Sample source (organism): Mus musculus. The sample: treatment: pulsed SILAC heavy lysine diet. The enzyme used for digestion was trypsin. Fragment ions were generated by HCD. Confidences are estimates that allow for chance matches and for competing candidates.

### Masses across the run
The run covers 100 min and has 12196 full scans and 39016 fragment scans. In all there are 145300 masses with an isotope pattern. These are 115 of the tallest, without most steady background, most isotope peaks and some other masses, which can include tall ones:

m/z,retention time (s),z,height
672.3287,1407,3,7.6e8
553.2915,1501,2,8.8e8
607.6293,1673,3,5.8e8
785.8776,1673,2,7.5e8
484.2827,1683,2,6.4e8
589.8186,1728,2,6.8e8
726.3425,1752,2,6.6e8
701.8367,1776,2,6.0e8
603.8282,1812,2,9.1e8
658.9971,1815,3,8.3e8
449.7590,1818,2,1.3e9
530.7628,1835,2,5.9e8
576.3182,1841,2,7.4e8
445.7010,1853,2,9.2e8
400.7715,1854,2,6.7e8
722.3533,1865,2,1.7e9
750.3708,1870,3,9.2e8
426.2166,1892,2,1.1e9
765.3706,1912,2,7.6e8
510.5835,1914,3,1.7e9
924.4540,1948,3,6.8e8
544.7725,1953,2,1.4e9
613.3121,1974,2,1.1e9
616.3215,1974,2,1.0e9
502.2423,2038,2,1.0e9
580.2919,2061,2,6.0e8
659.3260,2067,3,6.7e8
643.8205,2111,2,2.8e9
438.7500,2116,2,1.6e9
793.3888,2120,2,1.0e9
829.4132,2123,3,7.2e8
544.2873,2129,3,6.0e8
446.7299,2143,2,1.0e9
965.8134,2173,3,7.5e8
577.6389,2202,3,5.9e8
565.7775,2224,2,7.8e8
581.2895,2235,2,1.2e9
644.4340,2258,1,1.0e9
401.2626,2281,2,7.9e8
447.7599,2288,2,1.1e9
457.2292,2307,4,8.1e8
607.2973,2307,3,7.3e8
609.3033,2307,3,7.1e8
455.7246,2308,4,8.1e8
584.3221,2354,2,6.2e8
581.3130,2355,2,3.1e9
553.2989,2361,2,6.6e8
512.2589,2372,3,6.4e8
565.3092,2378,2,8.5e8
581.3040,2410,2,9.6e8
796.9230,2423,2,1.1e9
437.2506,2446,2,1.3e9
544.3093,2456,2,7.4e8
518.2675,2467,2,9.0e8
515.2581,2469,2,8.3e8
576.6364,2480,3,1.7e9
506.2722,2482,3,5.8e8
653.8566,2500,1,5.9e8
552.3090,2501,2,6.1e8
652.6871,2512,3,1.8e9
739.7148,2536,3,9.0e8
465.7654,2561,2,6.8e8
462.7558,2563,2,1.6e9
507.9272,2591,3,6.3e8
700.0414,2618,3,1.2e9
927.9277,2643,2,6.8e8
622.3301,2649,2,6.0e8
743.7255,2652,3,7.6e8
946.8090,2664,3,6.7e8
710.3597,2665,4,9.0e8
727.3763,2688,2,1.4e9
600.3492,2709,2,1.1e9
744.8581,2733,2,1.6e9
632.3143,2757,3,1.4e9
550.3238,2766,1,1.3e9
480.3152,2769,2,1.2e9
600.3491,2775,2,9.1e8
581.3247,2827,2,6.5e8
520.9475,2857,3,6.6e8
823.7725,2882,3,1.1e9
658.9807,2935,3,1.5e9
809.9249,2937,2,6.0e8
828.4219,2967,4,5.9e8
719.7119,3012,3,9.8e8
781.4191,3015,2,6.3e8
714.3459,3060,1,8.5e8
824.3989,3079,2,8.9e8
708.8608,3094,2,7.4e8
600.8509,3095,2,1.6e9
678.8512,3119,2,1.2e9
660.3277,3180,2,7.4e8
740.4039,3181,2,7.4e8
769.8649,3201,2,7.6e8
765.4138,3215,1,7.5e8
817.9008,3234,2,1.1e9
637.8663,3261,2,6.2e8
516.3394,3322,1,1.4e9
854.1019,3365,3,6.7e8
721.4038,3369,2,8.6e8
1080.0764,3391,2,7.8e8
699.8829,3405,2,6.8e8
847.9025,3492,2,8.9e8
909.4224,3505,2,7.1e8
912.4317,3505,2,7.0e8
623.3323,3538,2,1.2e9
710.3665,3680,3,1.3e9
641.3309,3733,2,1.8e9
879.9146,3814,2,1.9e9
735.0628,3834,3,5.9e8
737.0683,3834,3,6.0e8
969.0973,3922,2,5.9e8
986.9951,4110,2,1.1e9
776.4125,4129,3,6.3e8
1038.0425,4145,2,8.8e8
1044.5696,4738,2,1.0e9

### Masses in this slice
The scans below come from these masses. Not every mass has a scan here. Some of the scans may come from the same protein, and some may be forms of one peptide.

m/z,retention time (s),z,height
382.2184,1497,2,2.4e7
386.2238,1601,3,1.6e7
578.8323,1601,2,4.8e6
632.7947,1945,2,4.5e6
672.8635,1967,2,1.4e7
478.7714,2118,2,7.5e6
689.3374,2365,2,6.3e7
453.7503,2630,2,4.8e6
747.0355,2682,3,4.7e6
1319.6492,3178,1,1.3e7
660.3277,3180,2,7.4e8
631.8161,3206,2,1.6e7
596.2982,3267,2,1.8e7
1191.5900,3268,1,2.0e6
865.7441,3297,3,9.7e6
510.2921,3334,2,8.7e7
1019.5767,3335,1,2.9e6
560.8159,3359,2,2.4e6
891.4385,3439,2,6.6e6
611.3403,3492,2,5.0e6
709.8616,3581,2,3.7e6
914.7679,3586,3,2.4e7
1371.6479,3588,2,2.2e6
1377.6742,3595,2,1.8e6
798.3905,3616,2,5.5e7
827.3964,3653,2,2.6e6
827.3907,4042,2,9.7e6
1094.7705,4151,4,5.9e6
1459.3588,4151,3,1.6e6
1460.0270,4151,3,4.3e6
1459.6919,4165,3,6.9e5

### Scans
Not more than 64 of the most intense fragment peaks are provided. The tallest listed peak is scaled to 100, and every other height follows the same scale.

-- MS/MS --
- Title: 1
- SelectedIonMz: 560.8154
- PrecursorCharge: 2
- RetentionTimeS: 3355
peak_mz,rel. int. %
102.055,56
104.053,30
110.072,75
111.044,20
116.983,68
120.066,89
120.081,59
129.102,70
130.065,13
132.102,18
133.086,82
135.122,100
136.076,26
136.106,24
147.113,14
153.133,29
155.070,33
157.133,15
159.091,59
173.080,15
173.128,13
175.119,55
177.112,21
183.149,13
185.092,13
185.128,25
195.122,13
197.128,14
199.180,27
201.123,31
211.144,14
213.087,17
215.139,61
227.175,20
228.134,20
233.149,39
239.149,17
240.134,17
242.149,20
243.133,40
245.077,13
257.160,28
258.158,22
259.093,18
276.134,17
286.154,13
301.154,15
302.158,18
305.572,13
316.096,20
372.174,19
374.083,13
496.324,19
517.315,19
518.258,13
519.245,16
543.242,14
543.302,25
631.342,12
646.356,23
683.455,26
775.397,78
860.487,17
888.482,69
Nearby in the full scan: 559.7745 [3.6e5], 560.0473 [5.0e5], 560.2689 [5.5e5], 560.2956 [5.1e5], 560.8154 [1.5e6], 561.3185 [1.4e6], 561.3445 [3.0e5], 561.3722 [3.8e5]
Matched peaks:
120.066 y1 +T
233.149 y2 +L
257.160 b2 +KQ
517.315 b4 +FL
646.356 b5 +E
775.397 b6 +E
888.482 b7 +L
102.055 y1-H2O
215.139 y2-H2O
239.149 b2-H2O
240.134 b2-NH3
860.487 a7
372.174 internal-LEE
518.258 internal-QFLE
519.245 internal-FLEE
120.081 imm(F)
Candidate: KQFLEELLT
Confidence: 0.99

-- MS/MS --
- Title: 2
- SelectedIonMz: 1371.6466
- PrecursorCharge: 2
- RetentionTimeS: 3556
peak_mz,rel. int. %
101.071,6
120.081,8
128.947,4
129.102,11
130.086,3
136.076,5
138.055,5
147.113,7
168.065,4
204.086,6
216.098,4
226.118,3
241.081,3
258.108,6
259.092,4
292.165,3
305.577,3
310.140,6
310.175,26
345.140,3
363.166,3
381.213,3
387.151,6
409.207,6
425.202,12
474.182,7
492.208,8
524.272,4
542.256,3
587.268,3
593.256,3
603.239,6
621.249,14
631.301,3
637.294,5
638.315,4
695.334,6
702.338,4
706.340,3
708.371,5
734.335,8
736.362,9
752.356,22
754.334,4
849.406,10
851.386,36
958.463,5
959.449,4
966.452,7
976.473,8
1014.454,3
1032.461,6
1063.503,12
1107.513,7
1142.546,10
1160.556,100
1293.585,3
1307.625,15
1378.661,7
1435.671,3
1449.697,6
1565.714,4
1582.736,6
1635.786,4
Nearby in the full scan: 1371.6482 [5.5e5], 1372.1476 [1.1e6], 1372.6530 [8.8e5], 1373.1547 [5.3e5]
Matched peaks:
147.113 y1 +K
310.175 y2 +Y
425.202 y3 +D
524.272 y4 +V
638.315 y5 +N
695.334 y6 +G
752.356 y7 +G
966.452 y9 +DV
1063.503 y10 +P
1160.556 y11 +P
1307.625 y12 +F
1378.661 y13 +A
1449.697 y14 +A
1635.786 y15 +W
363.166 b3 +FSQ
492.208 b4 +E
621.249 b5 +E
734.335 b6 +I
976.473 b8 +KN
1107.513 b9 +M
1293.585 b10 +W
1435.671 b12 +AA
1582.736 b13 +F
129.102 y1-H2O
130.086 y1-NH3
292.165 y2-H2O
1142.546 y11-H2O
603.239 b5-H2O
958.463 b8-H2O
959.449 b8-NH3
1565.714 b13-NH3
593.256 a5
706.340 a6
216.098 internal-SQ
241.081 internal-EE-H2O
258.108 internal-QE
259.092 internal-EE
310.140 internal-PPD
345.140 internal-SQE
387.151 internal-QEE
409.207 internal-PPDV
474.182 internal-SQEE
101.071 imm(Q)
120.081 imm(F)
136.076 imm(Y)
Candidate: FSQEEIKNMWAAFPPDVGGNVDYK
Confidence: 0.99

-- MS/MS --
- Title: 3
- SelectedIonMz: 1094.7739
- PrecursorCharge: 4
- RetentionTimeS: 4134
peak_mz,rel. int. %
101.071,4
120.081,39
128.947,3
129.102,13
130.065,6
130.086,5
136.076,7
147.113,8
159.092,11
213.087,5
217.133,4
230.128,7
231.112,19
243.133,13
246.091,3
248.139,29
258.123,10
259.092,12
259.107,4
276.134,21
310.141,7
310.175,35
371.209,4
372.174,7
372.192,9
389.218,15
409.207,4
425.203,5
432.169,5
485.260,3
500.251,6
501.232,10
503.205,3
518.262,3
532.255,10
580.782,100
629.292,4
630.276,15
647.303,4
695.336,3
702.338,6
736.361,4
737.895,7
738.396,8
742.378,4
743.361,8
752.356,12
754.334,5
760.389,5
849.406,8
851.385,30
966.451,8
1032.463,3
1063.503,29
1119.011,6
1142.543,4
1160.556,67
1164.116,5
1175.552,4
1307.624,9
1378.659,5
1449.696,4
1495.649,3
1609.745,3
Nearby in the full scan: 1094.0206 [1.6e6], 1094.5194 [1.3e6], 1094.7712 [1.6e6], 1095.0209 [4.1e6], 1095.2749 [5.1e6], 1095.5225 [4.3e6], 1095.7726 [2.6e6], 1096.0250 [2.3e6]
Compared with scan 2, this peptide measures about 1633.79 Da heavier. Shared peaks include that scan's y6, y7, y9, y10, y11, y12, y13 and y14.
Matched peaks:
147.113 y1 +K
310.175 y2 +Y
425.203 y3 +D
695.336 y6 +GNV
752.356 y7 +G
966.451 y9 +DV
1063.503 y10 +P
532.255 y10^2
1160.556 y11 +P
580.782 y11^2
1307.624 y12 +F
1378.659 y13 +A
1449.696 y14 +A
276.134 b2 +QF
389.218 b3 +L
518.262 b4 +E
647.303 b5 +E
760.389 b6 +L
129.102 y1-H2O
130.086 y1-NH3
1142.543 y11-H2O
258.123 b2-H2O
259.107 b2-NH3
371.209 b3-H2O
372.192 b3-NH3
500.251 b4-H2O
501.232 b4-NH3
629.292 b5-H2O
630.276 b5-NH3
742.378 b6-H2O
743.361 b6-NH3
1119.011 b18-H2O^2
1175.552 b19-H2O^2
101.071 a1
248.139 a2
213.087 internal-PD
243.133 internal-LE
246.091 internal-NM
259.092 internal-EE
310.141 internal-PPD
372.174 internal-LEE
409.207 internal-PPDV
432.169 internal-C(cam)DR
485.260 internal-LEEL
503.205 internal-NMWA
120.081 imm(F)
136.076 imm(Y)
159.092 imm(W)
Candidate: QFLEELLTTQC(cam)DRFSQEEIKNMWAAFPPDVGGNVDYK
Confidence: 0.90

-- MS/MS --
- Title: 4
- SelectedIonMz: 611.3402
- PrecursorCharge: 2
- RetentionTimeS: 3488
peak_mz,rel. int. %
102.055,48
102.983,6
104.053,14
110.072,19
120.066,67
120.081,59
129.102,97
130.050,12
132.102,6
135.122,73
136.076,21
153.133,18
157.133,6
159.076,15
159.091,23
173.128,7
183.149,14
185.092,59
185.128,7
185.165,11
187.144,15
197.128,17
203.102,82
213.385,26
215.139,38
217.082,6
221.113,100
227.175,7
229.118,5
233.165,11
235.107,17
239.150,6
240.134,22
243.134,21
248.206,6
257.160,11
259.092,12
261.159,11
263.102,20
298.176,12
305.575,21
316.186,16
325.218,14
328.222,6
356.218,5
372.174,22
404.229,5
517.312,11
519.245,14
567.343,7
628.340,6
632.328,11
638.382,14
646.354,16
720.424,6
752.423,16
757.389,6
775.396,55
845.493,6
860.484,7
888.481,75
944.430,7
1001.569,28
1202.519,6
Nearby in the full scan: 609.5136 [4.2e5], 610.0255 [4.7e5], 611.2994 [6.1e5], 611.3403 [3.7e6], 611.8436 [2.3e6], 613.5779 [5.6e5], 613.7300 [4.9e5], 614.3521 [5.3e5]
Compared with scan 1, this peptide measures about 101.05 Da heavier. The peaks in common include scan 1's b2, b4, b5, b6, b7 and y1.
Matched peaks:
120.066 y1 +T
221.113 y2 +T
257.160 b2 +KQ
404.229 b3 +F
517.312 b4 +L
646.354 b5 +E
775.396 b6 +E
888.481 b7 +L
1001.569 b8 +L
102.055 y1-H2O
203.102 y2-H2O
316.186 y3-H2O
239.150 b2-H2O
240.134 b2-NH3
628.340 b5-H2O
757.389 b6-H2O
860.484 a7
187.144 internal-LT-CO
197.128 internal-LT-H2O
215.139 internal-LT
227.175 internal-LL
233.165 internal-FL-CO
243.134 internal-LE
259.092 internal-EE
261.159 internal-FL
328.222 internal-LLT
356.218 internal-ELL
372.174 internal-LEE
519.245 internal-FLEE
120.081 imm(F)
Candidate: KQFLEELLTT
Confidence: 0.99

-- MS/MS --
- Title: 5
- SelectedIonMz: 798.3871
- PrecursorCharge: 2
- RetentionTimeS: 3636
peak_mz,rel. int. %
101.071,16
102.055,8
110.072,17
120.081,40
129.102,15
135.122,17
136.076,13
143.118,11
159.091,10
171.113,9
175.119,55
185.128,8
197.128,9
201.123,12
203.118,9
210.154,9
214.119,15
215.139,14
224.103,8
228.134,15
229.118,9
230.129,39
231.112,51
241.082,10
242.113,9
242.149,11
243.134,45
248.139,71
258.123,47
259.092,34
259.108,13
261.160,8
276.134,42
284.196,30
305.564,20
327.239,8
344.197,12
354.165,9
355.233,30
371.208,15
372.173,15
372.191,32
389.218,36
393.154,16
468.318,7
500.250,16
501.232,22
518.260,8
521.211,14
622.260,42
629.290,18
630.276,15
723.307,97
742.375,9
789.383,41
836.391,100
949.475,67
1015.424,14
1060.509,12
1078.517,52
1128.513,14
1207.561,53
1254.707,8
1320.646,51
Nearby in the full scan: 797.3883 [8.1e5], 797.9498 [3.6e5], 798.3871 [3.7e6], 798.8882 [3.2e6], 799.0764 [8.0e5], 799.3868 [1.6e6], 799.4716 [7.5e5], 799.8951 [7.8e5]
Against scan 3, this peptide measures about 2780.31 Da lighter. Shared peaks include that scan's b2, b3 and b4.
Matched peaks:
175.119 y1 +R
393.154 y3 +CD
521.211 y4 +Q
622.260 y5 +T
723.307 y6 +T
836.391 y7 +L
949.475 y8 +L
1078.517 y9 +E
1207.561 y10 +E
1320.646 y11 +L
276.134 b2 +QF
389.218 b3 +L
518.260 b4 +E
1060.509 y9-H2O
258.123 b2-H2O
259.108 b2-NH3
371.208 b3-H2O
372.191 b3-NH3
500.250 b4-H2O
501.232 b4-NH3
629.290 b5-H2O
630.276 b5-NH3
742.375 b6-H2O
101.071 a1
248.139 a2
789.383 p-H2O^2
197.128 internal-LT-H2O
215.139 internal-LT
241.082 internal-EE-H2O
243.134 internal-LE
259.092 internal-EE
261.160 internal-FL
354.165 internal-LEE-H2O
372.173 internal-LEE
102.055 imm(E)
120.081 imm(F)
Candidate: QFLEELLTTQCDR
Confidence: 0.99

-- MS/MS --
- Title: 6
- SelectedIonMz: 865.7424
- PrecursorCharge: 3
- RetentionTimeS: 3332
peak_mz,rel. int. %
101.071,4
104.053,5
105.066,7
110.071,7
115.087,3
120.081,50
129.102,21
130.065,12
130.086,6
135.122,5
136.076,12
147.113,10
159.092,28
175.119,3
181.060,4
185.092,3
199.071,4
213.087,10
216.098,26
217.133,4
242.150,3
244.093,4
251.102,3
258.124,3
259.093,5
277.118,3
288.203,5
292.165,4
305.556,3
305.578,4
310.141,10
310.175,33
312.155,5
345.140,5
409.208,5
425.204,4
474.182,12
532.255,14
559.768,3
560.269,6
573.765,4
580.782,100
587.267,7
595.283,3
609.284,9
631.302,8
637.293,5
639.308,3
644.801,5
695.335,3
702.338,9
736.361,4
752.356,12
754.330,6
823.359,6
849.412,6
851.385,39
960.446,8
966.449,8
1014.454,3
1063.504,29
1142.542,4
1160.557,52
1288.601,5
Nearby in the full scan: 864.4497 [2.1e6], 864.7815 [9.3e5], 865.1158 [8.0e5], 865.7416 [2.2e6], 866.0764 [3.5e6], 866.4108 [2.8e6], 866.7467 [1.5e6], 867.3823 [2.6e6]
Relative to scan 2, this peptide measures about 147.07 Da lighter. The peaks in common include that scan's y1, y2, y3, y6, y7, y9, y10 and y11. Shifted by that mass: scan 2's b3 to 216.098 (b2 here), b4 to 345.140 (b3 here), b5 to 474.182 (b4 here), b6 to 587.267 (b5 here), b9 to 960.446 (b8 here).
Matched peaks:
147.113 y1 +K
310.175 y2 +Y
425.204 y3 +D
695.335 y6 +GNV
752.356 y7 +G
966.449 y9 +DV
1063.504 y10 +P
532.255 y10^2
1160.557 y11 +P
580.782 y11^2
216.098 b2 +SQ
345.140 b3 +E
474.182 b4 +E
587.267 b5 +I
960.446 b8 +KNM
573.765 b9^2 +W
609.284 b10^2 +A
1288.601 b11 +A
644.801 b11^2
129.102 y1-H2O
130.086 y1-NH3
292.165 y2-H2O
1142.542 y11-H2O
199.071 b2-NH3
185.092 internal-PD-CO
213.087 internal-PD
258.124 internal-WA
259.093 internal-EE
310.141 internal-PPD
312.155 internal-PDV
409.208 internal-PPDV
101.071 imm(Q)
104.053 imm(M)
120.081 imm(F)
136.076 imm(Y)
159.092 imm(W)
Candidate: SQEEIKNMWAAFPPDVGGNVDYK
Confidence: 0.99

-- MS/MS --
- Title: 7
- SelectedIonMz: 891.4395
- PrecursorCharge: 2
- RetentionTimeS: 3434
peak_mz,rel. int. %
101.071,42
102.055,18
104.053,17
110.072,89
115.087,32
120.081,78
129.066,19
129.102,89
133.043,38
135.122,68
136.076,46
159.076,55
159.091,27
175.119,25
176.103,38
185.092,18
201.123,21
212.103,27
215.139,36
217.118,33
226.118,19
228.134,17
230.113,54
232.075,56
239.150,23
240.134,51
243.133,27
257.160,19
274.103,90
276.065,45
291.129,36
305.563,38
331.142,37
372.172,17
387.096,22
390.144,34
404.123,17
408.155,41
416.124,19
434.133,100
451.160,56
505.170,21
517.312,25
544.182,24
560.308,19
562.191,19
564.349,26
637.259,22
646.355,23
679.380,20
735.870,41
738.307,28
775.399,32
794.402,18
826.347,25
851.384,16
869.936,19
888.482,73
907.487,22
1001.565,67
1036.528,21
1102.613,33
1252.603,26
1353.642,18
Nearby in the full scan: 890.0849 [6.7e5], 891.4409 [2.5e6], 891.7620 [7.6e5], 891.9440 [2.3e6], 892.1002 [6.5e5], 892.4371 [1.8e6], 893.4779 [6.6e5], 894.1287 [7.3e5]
Relative to scan 4, this peptide measures about 560.20 Da heavier. Shared peaks include that scan's b2, b4, b5, b6, b7 and b8.
Matched peaks:
176.103 y1 +R(cit)
291.129 y2 +D
451.160 y3 +C(cam)
257.160 b2 +KQ
517.312 b4 +FL
646.355 b5 +E
775.399 b6 +E
888.482 b7 +L
1001.565 b8 +L
1102.613 b9 +T
159.076 y1-NH3
274.103 y2-NH3
434.133 y3-NH3
562.191 y4-NH3
239.150 b2-H2O
240.134 b2-NH3
390.144 internal-TQC(cam)
404.123 internal-QC(cam)D
505.170 internal-TQC(cam)D
101.071 imm(Q)
102.055 imm(E)
120.081 imm(F)
133.043 imm(C(cam))
Candidate: KQFLEELLTTQC(cam)DR(cit)
Confidence: 0.90

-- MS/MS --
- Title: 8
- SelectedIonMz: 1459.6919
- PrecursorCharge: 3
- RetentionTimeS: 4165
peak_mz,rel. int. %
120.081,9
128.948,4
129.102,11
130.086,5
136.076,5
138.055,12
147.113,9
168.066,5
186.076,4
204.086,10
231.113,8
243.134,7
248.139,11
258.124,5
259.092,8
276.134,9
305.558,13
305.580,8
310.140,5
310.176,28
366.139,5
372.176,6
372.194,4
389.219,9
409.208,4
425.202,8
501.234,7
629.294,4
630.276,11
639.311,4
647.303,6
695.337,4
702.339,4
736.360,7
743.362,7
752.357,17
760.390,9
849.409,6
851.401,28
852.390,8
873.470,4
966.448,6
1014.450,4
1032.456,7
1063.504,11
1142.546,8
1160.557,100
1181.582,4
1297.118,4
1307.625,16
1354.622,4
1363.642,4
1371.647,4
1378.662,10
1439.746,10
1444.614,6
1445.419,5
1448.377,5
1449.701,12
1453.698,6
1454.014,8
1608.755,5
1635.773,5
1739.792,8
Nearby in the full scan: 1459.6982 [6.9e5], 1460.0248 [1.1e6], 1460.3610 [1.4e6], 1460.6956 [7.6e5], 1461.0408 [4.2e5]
Matched peaks:
147.113 y1 +K
310.176 y2 +Y
425.202 y3 +D
695.337 y6 +GNV
752.357 y7 +G
966.448 y9 +DV
1063.504 y10 +P
1160.557 y11 +P
1307.625 y12 +F
1378.662 y13 +A
1449.701 y14 +A
1635.773 y15 +W
1371.647 y24^2
276.134 b2 +QF
389.219 b3 +L
647.303 b5 +EE
760.390 b6 +L
873.470 b7 +L
1608.755 b26^2
129.102 y1-H2O
130.086 y1-NH3
1142.546 y11-H2O
258.124 b2-H2O
372.194 b3-NH3
501.234 b4-NH3
629.294 b5-H2O
630.276 b5-NH3
743.362 b6-NH3
1297.118 b21-NH3^2
248.139 a2
243.134 internal-LE
259.092 internal-EE
310.140 internal-PPD
372.176 internal-LEE
409.208 internal-PPDV
120.081 imm(F)
136.076 imm(Y)
Candidate: QFLEELLTTQC(cam)DRFSQEEIKNMWAAFPPDVGGNVDYK via the M+1 peak
Confidence: 0.95

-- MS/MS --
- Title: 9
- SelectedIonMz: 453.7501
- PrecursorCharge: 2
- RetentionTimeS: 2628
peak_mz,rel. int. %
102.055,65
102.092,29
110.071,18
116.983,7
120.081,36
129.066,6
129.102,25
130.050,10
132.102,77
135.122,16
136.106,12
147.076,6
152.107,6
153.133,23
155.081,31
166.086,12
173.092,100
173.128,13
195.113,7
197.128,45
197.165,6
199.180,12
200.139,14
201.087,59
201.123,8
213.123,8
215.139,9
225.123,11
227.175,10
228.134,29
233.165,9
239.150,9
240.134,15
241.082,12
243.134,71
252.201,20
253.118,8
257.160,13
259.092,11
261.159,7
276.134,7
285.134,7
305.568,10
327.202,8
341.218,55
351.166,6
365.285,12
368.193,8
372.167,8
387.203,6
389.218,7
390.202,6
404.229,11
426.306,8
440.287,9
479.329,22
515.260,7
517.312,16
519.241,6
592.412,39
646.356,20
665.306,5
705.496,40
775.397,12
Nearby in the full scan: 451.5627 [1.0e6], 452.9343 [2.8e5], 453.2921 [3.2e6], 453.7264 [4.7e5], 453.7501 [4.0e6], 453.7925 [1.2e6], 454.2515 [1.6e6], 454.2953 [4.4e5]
Relative to scan 1, this peptide measures about 214.13 Da lighter. Recurring here: scan 1's b2, b4, b5 and b6.
Matched peaks:
132.102 y1 +L
257.160 b2 +KQ
404.229 b3 +F
517.312 b4 +L
646.356 b5 +E
775.397 b6 +E
243.134 y2-H2O
239.150 b2-H2O
240.134 b2-NH3
387.203 b3-NH3
389.218 internal-QFL
390.202 internal-FLE
519.241 internal-FLEE
102.055 imm(E)
120.081 imm(F)
Candidate: KQFLEEL
Confidence: 0.95

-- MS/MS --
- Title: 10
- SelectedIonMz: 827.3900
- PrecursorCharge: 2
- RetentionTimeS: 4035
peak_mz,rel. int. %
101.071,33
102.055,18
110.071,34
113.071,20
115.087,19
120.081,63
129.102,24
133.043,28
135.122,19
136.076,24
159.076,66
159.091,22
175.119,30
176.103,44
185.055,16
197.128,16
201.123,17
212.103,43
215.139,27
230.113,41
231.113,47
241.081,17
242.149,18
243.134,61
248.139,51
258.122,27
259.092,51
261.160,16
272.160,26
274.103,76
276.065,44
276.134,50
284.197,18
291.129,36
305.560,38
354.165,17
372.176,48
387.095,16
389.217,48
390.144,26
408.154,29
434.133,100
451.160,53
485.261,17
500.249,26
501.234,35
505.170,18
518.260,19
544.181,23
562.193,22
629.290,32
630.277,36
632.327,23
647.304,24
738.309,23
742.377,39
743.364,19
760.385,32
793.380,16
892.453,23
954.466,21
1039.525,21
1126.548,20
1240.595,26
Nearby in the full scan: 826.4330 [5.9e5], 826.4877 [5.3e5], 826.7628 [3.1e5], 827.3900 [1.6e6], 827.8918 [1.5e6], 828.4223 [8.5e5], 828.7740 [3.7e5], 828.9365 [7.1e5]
Against scan 5, this peptide measures about 58.01 Da heavier. The peaks in common include scan 5's b2, b3 and b4. Shifted by that mass: scan 5's y3 to 451.160.
Matched peaks:
176.103 y1 +R(cit)
291.129 y2 +D
451.160 y3 +C(cam)
276.134 b2 +QF
389.217 b3 +L
518.260 b4 +E
647.304 b5 +E
760.385 b6 +L
159.076 y1-NH3
274.103 y2-NH3
434.133 y3-NH3
562.193 y4-NH3
258.122 b2-H2O
500.249 b4-H2O
501.234 b4-NH3
629.290 b5-H2O
630.277 b5-NH3
742.377 b6-H2O
743.364 b6-NH3
101.071 a1
248.139 a2
197.128 internal-LT-H2O
212.103 internal-TQ-H2O
215.139 internal-LT
230.113 internal-TQ
241.081 internal-EE-H2O
243.134 internal-LE
259.092 internal-EE
261.160 internal-FL
276.065 internal-C(cam)D
354.165 internal-LEE-H2O
372.176 internal-LEE
390.144 internal-TQC(cam)
485.261 internal-LEEL
505.170 internal-TQC(cam)D
102.055 imm(E)
120.081 imm(F)
133.043 imm(C(cam))
Candidate: QFLEELLTTQC(cam)DR(cit)
Confidence: 0.90

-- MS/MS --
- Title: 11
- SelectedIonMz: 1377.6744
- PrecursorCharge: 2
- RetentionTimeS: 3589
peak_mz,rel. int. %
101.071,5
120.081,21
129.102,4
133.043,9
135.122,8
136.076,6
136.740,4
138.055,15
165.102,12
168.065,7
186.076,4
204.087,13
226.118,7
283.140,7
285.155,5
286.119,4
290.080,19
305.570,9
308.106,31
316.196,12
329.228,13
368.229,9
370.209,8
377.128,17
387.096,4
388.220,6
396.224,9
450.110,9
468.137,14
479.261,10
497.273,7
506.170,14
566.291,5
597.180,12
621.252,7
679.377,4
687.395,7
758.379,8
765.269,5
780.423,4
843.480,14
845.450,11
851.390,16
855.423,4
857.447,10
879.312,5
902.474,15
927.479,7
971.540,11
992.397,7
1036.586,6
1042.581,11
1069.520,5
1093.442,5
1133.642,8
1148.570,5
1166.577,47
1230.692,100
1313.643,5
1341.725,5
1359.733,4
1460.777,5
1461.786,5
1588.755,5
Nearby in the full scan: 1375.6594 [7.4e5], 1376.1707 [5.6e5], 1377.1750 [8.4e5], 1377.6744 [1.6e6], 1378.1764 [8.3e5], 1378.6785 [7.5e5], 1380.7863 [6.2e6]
Matched peaks:
316.196 y2 +YK(+6)
758.379 y7
857.447 y8 +V
1069.520 y10 +PD
1166.577 y11 +P
1313.643 y12 +F
621.252 b5
1588.755 b13
135.122 y1-H2O
1148.570 y11-H2O
101.071 imm(Q)
120.081 imm(F)
136.076 imm(Y)
Candidate: FSQEEIK(+6)NMWAAFPPDVGGNVDYK(+6)
Confidence: 0.90

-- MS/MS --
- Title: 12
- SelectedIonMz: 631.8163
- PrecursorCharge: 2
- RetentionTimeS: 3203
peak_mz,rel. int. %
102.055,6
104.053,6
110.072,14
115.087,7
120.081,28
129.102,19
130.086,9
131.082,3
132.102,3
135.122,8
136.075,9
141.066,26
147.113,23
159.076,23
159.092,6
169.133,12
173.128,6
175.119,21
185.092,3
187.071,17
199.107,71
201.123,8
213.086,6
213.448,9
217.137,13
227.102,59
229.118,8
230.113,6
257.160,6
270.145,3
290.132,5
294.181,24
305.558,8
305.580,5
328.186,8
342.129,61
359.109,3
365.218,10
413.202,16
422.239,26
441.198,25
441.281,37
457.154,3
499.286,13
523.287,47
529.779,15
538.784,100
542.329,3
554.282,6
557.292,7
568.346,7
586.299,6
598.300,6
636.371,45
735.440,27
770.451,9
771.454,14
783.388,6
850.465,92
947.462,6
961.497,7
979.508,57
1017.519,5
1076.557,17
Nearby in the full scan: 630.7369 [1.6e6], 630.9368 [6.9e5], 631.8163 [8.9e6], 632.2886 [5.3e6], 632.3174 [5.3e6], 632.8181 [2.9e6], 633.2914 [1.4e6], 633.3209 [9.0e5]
Matched peaks:
147.113 y1 +K
294.181 y2 +F
365.218 y3 +A
422.239 y4 +G
523.287 y5 +T
636.371 y6 +I
735.440 y7 +V
850.465 y8 +D
979.508 y9 +E
1076.557 y10 +P
538.784 y10^2
187.071 b2 +AD
129.102 y1-H2O
130.086 y1-NH3
961.497 y9-H2O
529.779 y10-H2O^2
159.076 a2
185.092 internal-DP-CO
199.107 internal-PE-CO
213.086 internal-DP
227.102 internal-PE
230.113 internal-TGA
328.186 internal-DVI
342.129 internal-DPE
441.198 internal-PEDV
457.154 internal-DPED
554.282 internal-PEDVI
102.055 imm(E)
120.081 imm(F)
Candidate: ADPEDVITGAFK
Confidence: 0.99

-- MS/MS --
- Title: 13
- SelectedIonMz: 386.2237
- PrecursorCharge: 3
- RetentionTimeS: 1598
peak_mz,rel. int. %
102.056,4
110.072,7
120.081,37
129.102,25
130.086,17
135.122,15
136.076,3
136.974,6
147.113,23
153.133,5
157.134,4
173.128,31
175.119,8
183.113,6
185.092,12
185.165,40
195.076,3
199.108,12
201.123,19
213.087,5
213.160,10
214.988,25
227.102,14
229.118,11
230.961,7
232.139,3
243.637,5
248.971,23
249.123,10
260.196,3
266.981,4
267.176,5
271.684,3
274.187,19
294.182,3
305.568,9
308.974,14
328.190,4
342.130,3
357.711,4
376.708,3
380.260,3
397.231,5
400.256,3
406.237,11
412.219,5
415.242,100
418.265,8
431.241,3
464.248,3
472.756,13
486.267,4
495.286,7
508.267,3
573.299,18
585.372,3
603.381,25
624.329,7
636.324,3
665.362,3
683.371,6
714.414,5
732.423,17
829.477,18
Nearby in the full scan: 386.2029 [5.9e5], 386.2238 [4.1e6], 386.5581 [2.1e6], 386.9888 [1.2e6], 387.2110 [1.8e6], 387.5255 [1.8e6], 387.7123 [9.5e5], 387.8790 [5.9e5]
Matched peaks:
147.113 y1 +K
260.196 y2 +I
418.265 y4 +GT
603.381 y6 +GK
732.423 y7 +E
829.477 y8 +P
415.242 y8^2
472.756 y9^2 +D
213.160 b2 +VL
328.190 b3 +D
129.102 y1-H2O
130.086 y1-NH3
400.256 y4-H2O
201.123 y4-NH3^2
585.372 y6-H2O
714.414 y7-H2O
357.711 y7-H2O^2
406.237 y8-H2O^2
185.165 a2
185.092 internal-DP-CO
199.108 internal-PE-CO
213.087 internal-DP
227.102 internal-PE
229.118 internal-LD
342.130 internal-DPE
412.219 internal-PEGK
102.056 imm(E)
Candidate: VLDPEGKGTIK
Confidence: 0.99

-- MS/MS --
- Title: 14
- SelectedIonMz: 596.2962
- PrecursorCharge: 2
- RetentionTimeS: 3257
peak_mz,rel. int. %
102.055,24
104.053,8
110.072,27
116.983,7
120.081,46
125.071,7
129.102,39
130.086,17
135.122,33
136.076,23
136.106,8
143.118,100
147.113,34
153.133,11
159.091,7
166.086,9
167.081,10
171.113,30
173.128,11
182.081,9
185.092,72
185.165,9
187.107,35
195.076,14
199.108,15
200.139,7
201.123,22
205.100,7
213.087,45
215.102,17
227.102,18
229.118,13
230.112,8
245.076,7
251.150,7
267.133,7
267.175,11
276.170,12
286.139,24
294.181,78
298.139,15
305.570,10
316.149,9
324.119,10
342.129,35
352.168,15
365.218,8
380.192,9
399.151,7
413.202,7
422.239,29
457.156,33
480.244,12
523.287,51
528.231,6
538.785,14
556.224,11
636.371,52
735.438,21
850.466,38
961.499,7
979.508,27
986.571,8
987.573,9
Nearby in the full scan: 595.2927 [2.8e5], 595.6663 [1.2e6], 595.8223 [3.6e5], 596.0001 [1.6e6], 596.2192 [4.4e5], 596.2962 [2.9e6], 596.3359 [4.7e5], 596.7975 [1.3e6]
Relative to scan 12, the neutral mass is about 71.04 Da lighter. The peaks in common include scan 12's y3, y4, y5, y6, y7, y8, y9 and y10^2.
Matched peaks:
147.113 y1 +K
294.181 y2 +F
365.218 y3 +A
422.239 y4 +G
523.287 y5 +T
636.371 y6 +I
735.438 y7 +V
850.466 y8 +D
979.508 y9 +E
538.785 y10^2 +P
213.087 b2 +DP
342.129 b3 +E
457.156 b4 +D
556.224 b5 +V
129.102 y1-H2O
130.086 y1-NH3
276.170 y2-H2O
961.499 y9-H2O
195.076 b2-H2O
324.119 b3-H2O
185.092 a2
528.231 a5
187.107 internal-DV-CO
199.108 internal-PE-CO
215.102 internal-DV
227.102 internal-PE
230.112 internal-TGA
245.076 internal-ED
102.055 imm(E)
120.081 imm(F)
Candidate: DPEDVITGAFK
Confidence: 0.99

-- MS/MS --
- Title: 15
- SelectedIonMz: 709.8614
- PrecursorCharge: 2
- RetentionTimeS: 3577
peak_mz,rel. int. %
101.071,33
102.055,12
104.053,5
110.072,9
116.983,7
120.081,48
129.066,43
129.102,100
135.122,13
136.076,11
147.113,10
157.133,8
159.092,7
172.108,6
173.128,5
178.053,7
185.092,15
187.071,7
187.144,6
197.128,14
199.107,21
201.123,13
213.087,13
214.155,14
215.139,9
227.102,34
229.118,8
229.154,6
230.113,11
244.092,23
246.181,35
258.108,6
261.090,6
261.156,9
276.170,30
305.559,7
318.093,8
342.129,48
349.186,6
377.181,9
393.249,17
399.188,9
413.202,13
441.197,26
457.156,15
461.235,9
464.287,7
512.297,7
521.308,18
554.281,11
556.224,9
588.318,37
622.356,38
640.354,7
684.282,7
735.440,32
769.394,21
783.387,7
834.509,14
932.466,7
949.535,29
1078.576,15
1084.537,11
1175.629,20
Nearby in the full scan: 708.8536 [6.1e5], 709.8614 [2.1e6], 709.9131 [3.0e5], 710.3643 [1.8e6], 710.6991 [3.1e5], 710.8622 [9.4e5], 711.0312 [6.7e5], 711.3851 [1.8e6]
Matched peaks:
246.181 y2 +KV
393.249 y3 +F
464.287 y4 +A
521.308 y5 +G
622.356 y6 +T
735.440 y7 +I
834.509 y8 +V
949.535 y9 +D
1078.576 y10 +E
1175.629 y11 +P
588.318 y11^2
129.066 b2 +GA
244.092 b3 +D
684.282 b7
229.154 y2-NH3
101.071 a2
230.113 internal-TGA
342.129 internal-DPE
377.181 internal-TGAF
441.197 internal-PEDV
457.156 internal-DPED
554.281 internal-PEDVI
102.055 imm(E)
120.081 imm(F)
Candidate: GADPEDVITGAFKV
Confidence: 0.99

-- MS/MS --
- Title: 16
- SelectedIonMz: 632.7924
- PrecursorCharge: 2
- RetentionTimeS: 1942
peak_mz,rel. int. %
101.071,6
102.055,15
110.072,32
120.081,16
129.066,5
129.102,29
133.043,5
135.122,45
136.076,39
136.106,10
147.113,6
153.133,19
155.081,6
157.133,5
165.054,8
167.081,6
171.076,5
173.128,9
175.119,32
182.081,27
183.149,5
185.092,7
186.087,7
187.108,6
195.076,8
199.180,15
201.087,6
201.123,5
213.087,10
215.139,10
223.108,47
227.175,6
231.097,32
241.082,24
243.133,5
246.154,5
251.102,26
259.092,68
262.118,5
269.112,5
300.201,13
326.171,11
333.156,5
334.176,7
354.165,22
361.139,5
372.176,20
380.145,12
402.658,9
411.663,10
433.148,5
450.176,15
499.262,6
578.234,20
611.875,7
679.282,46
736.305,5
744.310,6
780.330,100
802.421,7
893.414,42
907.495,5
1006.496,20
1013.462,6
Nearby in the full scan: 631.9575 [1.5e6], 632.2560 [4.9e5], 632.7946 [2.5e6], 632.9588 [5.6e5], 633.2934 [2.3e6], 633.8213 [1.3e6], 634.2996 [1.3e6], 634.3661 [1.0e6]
Matched peaks:
175.119 y1 +R
450.176 y3 +C(cam)D
578.234 y4 +Q
679.282 y5 +T
780.330 y6 +T
893.414 y7 +L
1006.496 y8 +L
259.092 b2 +EE
372.176 b3 +L
433.148 y3-NH3
241.082 b2-H2O
354.165 b3-H2O
102.055 a1
231.097 a2
199.180 internal-LL-CO
215.139 internal-LT
227.175 internal-LL
243.133 internal-EL
101.071 imm(Q)
133.043 imm(C(cam))
Candidate: EELLTTQC(cam)DR
Confidence: 0.99

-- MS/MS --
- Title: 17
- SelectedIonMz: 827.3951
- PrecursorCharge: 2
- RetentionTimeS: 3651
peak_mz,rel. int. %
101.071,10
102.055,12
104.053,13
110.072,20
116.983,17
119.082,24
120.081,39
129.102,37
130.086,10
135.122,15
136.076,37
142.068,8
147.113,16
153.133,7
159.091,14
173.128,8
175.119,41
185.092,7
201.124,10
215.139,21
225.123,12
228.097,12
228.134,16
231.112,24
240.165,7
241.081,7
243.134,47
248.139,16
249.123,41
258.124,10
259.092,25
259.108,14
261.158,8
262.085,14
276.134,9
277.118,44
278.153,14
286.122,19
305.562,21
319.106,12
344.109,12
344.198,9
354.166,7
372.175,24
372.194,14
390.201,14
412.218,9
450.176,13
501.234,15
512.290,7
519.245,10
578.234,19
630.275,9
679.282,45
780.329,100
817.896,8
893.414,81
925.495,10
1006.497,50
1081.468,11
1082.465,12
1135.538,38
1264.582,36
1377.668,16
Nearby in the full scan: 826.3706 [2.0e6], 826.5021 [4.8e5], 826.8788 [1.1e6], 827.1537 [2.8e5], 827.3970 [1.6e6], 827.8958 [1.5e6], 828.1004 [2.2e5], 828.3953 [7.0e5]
Relative to scan 16, this peptide measures about 389.21 Da heavier. Shared peaks include that scan's y1, y3, y4, y5, y6, y7 and y8.
Matched peaks:
175.119 y1 +R
450.176 y3 +C(cam)D
578.234 y4 +Q
679.282 y5 +T
780.329 y6 +T
893.414 y7 +L
1006.497 y8 +L
1135.538 y9 +E
1264.582 y10 +E
1377.668 y11 +L
277.118 b2 +Q(deam)F
390.201 b3 +L
519.245 b4 +E
259.108 b2-H2O
372.194 b3-H2O
501.234 b4-H2O
630.275 b5-H2O
102.055 a1
249.123 a2
215.139 internal-LT
225.123 internal-LE-H2O
241.081 internal-EE-H2O
243.134 internal-LE
259.092 internal-EE
261.158 internal-FL
354.166 internal-LEE-H2O
372.175 internal-LEE
101.071 imm(Q)
120.081 imm(F)
Candidate: Q(deam)FLEELLTTQC(cam)DR
Confidence: 0.99

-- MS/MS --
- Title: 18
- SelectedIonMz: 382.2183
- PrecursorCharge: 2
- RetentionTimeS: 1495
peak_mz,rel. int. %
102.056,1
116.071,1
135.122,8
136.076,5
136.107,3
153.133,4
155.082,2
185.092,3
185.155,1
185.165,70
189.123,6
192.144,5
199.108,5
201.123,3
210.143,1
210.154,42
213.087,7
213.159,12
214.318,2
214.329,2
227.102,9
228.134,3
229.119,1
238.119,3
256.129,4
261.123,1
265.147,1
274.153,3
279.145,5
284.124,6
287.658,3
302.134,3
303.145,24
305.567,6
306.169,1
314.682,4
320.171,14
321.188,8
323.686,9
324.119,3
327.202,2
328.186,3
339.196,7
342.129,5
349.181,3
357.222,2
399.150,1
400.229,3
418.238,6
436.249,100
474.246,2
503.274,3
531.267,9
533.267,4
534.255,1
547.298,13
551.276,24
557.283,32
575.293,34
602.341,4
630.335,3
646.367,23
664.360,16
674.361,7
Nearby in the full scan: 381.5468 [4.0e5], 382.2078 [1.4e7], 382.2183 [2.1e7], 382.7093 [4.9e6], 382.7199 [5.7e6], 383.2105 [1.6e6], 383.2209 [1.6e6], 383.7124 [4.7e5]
Compared with scan 13, the neutral mass is about 393.23 Da lighter. Shared peaks include scan 13's b2 and b3. Moved by the same mass: that scan's y6 to 210.154 (y2 here), y7 to 339.196 (y3 here), y8 to 436.249 (y4 here).
Matched peaks:
153.133 y1 +K(+6)
210.154 y2 +G
339.196 y3 +E
436.249 y4 +P
551.276 y5 +D
664.360 y6 +L
213.159 b2 +VL
328.186 b3 +D
135.122 y1-H2O
136.107 y1-NH3
192.144 y2-H2O
321.188 y3-H2O
418.238 y4-H2O
533.267 y5-H2O
534.255 y5-NH3
185.165 a2
185.092 internal-DP-CO
199.108 internal-PE-CO
201.123 internal-LD-CO
213.087 internal-DP
227.102 internal-PE
229.119 internal-LD
284.124 internal-PEG
324.119 internal-DPE-H2O
342.129 internal-DPE
399.150 internal-DPEG
102.056 imm(E)
Candidate: VLDPEGK(+6)
Confidence: 0.99

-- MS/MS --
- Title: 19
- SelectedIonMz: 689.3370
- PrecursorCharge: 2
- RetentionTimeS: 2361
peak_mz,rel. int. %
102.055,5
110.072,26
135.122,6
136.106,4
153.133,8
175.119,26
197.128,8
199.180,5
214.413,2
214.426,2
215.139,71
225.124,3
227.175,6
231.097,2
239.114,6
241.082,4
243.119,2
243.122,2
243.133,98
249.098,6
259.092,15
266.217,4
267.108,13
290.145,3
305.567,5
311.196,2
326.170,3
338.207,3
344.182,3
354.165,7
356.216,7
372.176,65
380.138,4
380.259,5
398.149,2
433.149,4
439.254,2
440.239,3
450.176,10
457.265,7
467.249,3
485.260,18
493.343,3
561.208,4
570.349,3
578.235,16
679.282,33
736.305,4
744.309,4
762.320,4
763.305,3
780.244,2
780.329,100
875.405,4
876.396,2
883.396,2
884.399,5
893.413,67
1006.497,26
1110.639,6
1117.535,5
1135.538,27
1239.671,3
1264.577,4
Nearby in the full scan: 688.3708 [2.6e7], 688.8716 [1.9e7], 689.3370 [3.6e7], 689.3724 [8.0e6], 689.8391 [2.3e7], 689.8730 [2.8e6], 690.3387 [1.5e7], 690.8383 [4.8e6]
Compared with scan 16, this peptide measures about 113.09 Da heavier. Shared peaks include scan 16's y1, y3, y4, y5, y6, y7 and y8. Moved by the same mass: scan 16's b2 to 372.176 (b3 here), b3 to 485.260 (b4 here).
Matched peaks:
175.119 y1 +R
290.145 y2 +D
450.176 y3 +C(cam)
578.235 y4 +Q
679.282 y5 +T
780.329 y6 +T
893.413 y7 +L
1006.497 y8 +L
1135.538 y9 +E
1264.577 y10 +E
243.133 b2 +LE
372.176 b3 +E
485.260 b4 +L
433.149 y3-NH3
561.208 y4-NH3
762.320 y6-H2O
763.305 y6-NH3
875.405 y7-H2O
1117.535 y9-H2O
225.124 b2-H2O
354.165 b3-H2O
467.249 b4-H2O
215.139 a2
344.182 a3
457.265 a4
199.180 internal-LL-CO
227.175 internal-LL
231.097 internal-EE-CO
241.082 internal-EE-H2O
259.092 internal-EE
338.207 internal-ELL-H2O
356.216 internal-ELL
102.055 imm(E)
Candidate: LEELLTTQC(cam)DR
Confidence: 0.99

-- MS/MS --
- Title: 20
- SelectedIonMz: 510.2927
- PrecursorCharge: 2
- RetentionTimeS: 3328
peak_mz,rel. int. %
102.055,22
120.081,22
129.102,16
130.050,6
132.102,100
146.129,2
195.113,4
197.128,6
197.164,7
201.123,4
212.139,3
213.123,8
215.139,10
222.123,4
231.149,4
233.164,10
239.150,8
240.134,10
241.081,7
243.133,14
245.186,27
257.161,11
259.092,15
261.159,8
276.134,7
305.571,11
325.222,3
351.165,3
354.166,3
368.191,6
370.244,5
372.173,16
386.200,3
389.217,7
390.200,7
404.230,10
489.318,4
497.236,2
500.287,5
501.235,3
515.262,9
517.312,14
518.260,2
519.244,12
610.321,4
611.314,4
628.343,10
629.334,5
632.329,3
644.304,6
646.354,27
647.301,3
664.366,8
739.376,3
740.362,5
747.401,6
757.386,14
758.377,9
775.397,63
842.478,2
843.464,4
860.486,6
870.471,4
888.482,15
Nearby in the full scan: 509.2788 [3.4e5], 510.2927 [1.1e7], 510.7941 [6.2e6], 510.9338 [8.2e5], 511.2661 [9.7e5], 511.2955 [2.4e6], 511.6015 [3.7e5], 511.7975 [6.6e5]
Relative to scan 1, this peptide measures about 101.05 Da lighter. Recurring here: that scan's b2, b4, b5, b6 and b7. Moved by the same mass: that scan's y2 to 132.102 (y1 here).
Matched peaks:
132.102 y1 +L
245.186 y2 +L
257.161 b2 +KQ
404.230 b3 +F
517.312 b4 +L
646.354 b5 +E
775.397 b6 +E
888.482 b7 +L
239.150 b2-H2O
240.134 b2-NH3
500.287 b4-NH3
628.343 b5-H2O
629.334 b5-NH3
757.386 b6-H2O
758.377 b6-NH3
870.471 b7-H2O
489.318 a4
747.401 a6
860.486 a7
215.139 internal-LE-CO
233.164 internal-FL-CO
241.081 internal-EE-H2O
243.133 internal-LE
259.092 internal-EE
261.159 internal-FL
276.134 internal-QF
354.166 internal-LEE-H2O
372.173 internal-LEE
389.217 internal-QFL
390.200 internal-FLE
518.260 internal-QFLE
519.244 internal-FLEE
102.055 imm(E)
120.081 imm(F)
Candidate: KQFLEELL
Confidence: 0.99

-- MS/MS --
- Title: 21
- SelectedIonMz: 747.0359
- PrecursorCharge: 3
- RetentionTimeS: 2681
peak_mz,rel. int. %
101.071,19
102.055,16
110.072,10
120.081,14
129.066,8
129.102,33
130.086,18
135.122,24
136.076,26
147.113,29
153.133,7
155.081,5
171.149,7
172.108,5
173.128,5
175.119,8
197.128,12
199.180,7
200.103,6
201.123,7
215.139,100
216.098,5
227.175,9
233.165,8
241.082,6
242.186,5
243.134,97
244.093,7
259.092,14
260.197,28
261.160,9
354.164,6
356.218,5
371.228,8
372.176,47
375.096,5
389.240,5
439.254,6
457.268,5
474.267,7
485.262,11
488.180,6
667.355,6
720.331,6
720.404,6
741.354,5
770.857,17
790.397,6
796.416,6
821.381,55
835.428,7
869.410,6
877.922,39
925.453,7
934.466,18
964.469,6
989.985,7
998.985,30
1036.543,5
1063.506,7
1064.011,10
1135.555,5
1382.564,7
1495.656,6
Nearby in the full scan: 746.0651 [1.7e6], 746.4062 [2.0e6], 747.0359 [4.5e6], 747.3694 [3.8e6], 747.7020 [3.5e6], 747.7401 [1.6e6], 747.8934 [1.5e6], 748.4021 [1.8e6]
Relative to scan 19, this peptide measures about 861.43 Da heavier. Recurring here: scan 19's b2, b3 and b4. Moved by the same mass: scan 19's y1 to 1036.543 (y8 here).
Matched peaks:
147.113 y1 +K
260.197 y2 +I
389.240 y3 +E
1036.543 y8
720.331 y11^2 +QC(cam)D
770.857 y12^2 +T
821.381 y13^2 +T
877.922 y14^2 +L
934.466 y15^2 +L
998.985 y16^2 +E
1063.506 y17^2 +E
243.134 b2 +LE
372.176 b3 +E
485.262 b4 +L
129.102 y1-H2O
130.086 y1-NH3
242.186 y2-H2O
371.228 y3-H2O
869.410 y14-NH3^2
925.453 y15-H2O^2
989.985 y16-H2O^2
354.164 b3-H2O
215.139 a2
457.268 a4
741.354 p-NH3^3
199.180 internal-LL-CO
216.098 internal-SQ
227.175 internal-LL
241.082 internal-EE-H2O
259.092 internal-EE
356.218 internal-ELL
101.071 imm(Q)
102.055 imm(E)
120.081 imm(F)
1064.011 y17^2 M+1
Candidate: LEELLTTQC(cam)DRFSQEEIK
Confidence: 0.99

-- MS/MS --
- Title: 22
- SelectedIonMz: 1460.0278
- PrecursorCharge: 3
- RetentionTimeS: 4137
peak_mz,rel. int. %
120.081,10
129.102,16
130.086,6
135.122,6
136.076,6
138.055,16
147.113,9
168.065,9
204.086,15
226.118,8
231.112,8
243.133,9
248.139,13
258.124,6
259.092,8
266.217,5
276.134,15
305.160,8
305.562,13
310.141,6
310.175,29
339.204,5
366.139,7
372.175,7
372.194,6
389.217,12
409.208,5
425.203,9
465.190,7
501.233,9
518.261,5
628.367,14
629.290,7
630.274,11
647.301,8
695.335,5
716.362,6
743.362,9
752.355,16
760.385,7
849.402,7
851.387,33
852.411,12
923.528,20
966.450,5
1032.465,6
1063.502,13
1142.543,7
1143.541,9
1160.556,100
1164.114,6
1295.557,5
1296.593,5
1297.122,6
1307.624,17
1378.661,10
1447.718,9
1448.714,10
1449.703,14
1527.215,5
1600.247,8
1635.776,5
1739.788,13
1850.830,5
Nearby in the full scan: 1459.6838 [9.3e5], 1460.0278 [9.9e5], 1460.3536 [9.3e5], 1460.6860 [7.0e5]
Matched peaks:
147.113 y1 +K
310.175 y2 +Y
425.203 y3 +D
695.335 y6 +GNV
752.355 y7 +G
966.450 y9 +DV
1063.502 y10 +P
1160.556 y11 +P
1307.624 y12 +F
1378.661 y13 +A
1449.703 y14 +A
1635.776 y15 +W
276.134 b2 +QF
389.217 b3 +L
518.261 b4 +E
647.301 b5 +E
760.385 b6 +L
129.102 y1-H2O
130.086 y1-NH3
1142.543 y11-H2O
258.124 b2-H2O
372.194 b3-NH3
501.233 b4-NH3
629.290 b5-H2O
630.274 b5-NH3
743.362 b6-NH3
1297.122 b21-NH3^2
1600.247 b26-NH3^2
248.139 a2
243.133 internal-LE
259.092 internal-EE
310.141 internal-PPD
372.175 internal-LEE
409.208 internal-PPDV
120.081 imm(F)
136.076 imm(Y)
1143.541 y11-H2O M+1
Candidate: QFLEELLTTQC(cam)DRFSQEEIKNMWAAFPPDVGGNVDYK via the M+2 peak
Confidence: 0.85
Not ruled out: something unlisted 0.15

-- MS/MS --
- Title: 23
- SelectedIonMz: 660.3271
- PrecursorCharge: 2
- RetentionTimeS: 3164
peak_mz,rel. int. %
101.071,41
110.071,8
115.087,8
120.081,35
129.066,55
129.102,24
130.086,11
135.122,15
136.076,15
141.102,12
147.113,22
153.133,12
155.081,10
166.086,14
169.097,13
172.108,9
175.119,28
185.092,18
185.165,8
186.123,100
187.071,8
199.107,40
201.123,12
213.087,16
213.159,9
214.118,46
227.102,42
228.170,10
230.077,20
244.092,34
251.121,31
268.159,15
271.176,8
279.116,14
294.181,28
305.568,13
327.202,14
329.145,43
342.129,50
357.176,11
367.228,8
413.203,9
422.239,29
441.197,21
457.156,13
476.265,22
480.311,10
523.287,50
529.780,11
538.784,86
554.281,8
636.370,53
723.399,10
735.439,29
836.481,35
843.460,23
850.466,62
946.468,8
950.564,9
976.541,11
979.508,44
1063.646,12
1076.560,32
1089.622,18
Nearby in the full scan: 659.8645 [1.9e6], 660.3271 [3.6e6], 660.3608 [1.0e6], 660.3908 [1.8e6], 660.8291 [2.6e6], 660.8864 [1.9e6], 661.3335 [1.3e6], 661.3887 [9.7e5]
Compared with scan 12, this peptide measures about 57.02 Da heavier. The peaks in common include scan 12's y4, y5, y6, y7, y8, y9, y10 and y10^2. Moved by the same mass: that scan's b2 to 244.092 (b3 here).
Matched peaks:
147.113 y1 +K
294.181 y2 +F
422.239 y4 +GA
523.287 y5 +T
636.370 y6 +I
735.439 y7 +V
850.466 y8 +D
979.508 y9 +E
1076.560 y10 +P
538.784 y10^2
129.066 b2 +GA
244.092 b3 +D
129.102 y1-H2O
130.086 y1-NH3
529.780 y10-H2O^2
101.071 a2
185.092 internal-DP-CO
185.165 internal-VI-CO
187.071 internal-AD
199.107 internal-PE-CO
213.087 internal-DP
213.159 internal-VI
227.102 internal-PE
342.129 internal-DPE
441.197 internal-PEDV
457.156 internal-DPED
554.281 internal-PEDVI
120.081 imm(F)
Candidate: GADPEDVITGAFK
Confidence: 0.99

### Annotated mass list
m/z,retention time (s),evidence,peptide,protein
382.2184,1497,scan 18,VLDPEGK(+6),Myl11 (or a close relative)
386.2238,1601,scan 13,VLDPEGKGTIK,Myl11
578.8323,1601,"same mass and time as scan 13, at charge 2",VLDPEGKGTIK,Myl11
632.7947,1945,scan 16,EELLTTQC(cam)DR,Myl11
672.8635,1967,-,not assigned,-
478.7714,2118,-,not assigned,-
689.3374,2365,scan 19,LEELLTTQC(cam)DR,Myl11
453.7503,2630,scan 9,KQFLEEL,Myl11 (or a close relative)
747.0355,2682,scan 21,LEELLTTQC(cam)DRFSQEEIK,Myl11
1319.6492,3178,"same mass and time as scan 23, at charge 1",GADPEDVITGAFK,Myl11
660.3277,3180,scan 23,GADPEDVITGAFK,Myl11
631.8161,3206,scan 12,ADPEDVITGAFK,Myl11
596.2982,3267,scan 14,DPEDVITGAFK,Myl11
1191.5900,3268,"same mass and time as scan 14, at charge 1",DPEDVITGAFK,Myl11
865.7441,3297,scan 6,SQEEIKNMWAAFPPDVGGNVDYK,Myl11
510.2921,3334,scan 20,KQFLEELL,Myl11
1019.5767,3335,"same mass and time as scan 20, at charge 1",KQFLEELL,Myl11
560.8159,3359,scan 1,KQFLEELLT,Myl11
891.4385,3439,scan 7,KQFLEELLTTQC(cam)DR(cit),Myl11
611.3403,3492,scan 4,KQFLEELLTT,Myl11
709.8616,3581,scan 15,GADPEDVITGAFKV,Myl11
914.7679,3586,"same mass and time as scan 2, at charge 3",FSQEEIKNMWAAFPPDVGGNVDYK,Myl11
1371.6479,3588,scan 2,FSQEEIKNMWAAFPPDVGGNVDYK,Myl11
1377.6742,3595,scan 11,FSQEEIK(+6)NMWAAFPPDVGGNVDYK(+6),Myl11
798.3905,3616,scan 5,QFLEELLTTQCDR,Myl11
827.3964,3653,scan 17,Q(deam)FLEELLTTQC(cam)DR,Myl11
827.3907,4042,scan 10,QFLEELLTTQC(cam)DR(cit),Myl11
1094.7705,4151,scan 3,QFLEELLTTQC(cam)DRFSQEEIKNMWAAFPPDVGGNVDYK,Myl11
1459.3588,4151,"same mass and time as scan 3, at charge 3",QFLEELLTTQC(cam)DRFSQEEIKNMWAAFPPDVGGNVDYK,Myl11
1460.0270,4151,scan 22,QFLEELLTTQC(cam)DRFSQEEIKNMWAAFPPDVGGNVDYK via the M+2 peak,Myl11
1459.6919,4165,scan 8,QFLEELLTTQC(cam)DRFSQEEIKNMWAAFPPDVGGNVDYK via the M+1 peak,Myl11

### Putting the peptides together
- Scans 1, 2, 3, 4, 5, 6, 7, 8, 9, 10, 11, 12, 13, 14, 15, 16, 17, 18, 19, 20, 21, 22 and 23: 18 peptides of Myosin regulatory light chain 11 (Myl11, P97457). These scans cover residues 93-154 of its 169 residues. 2 of the peptides could also come from a close relative.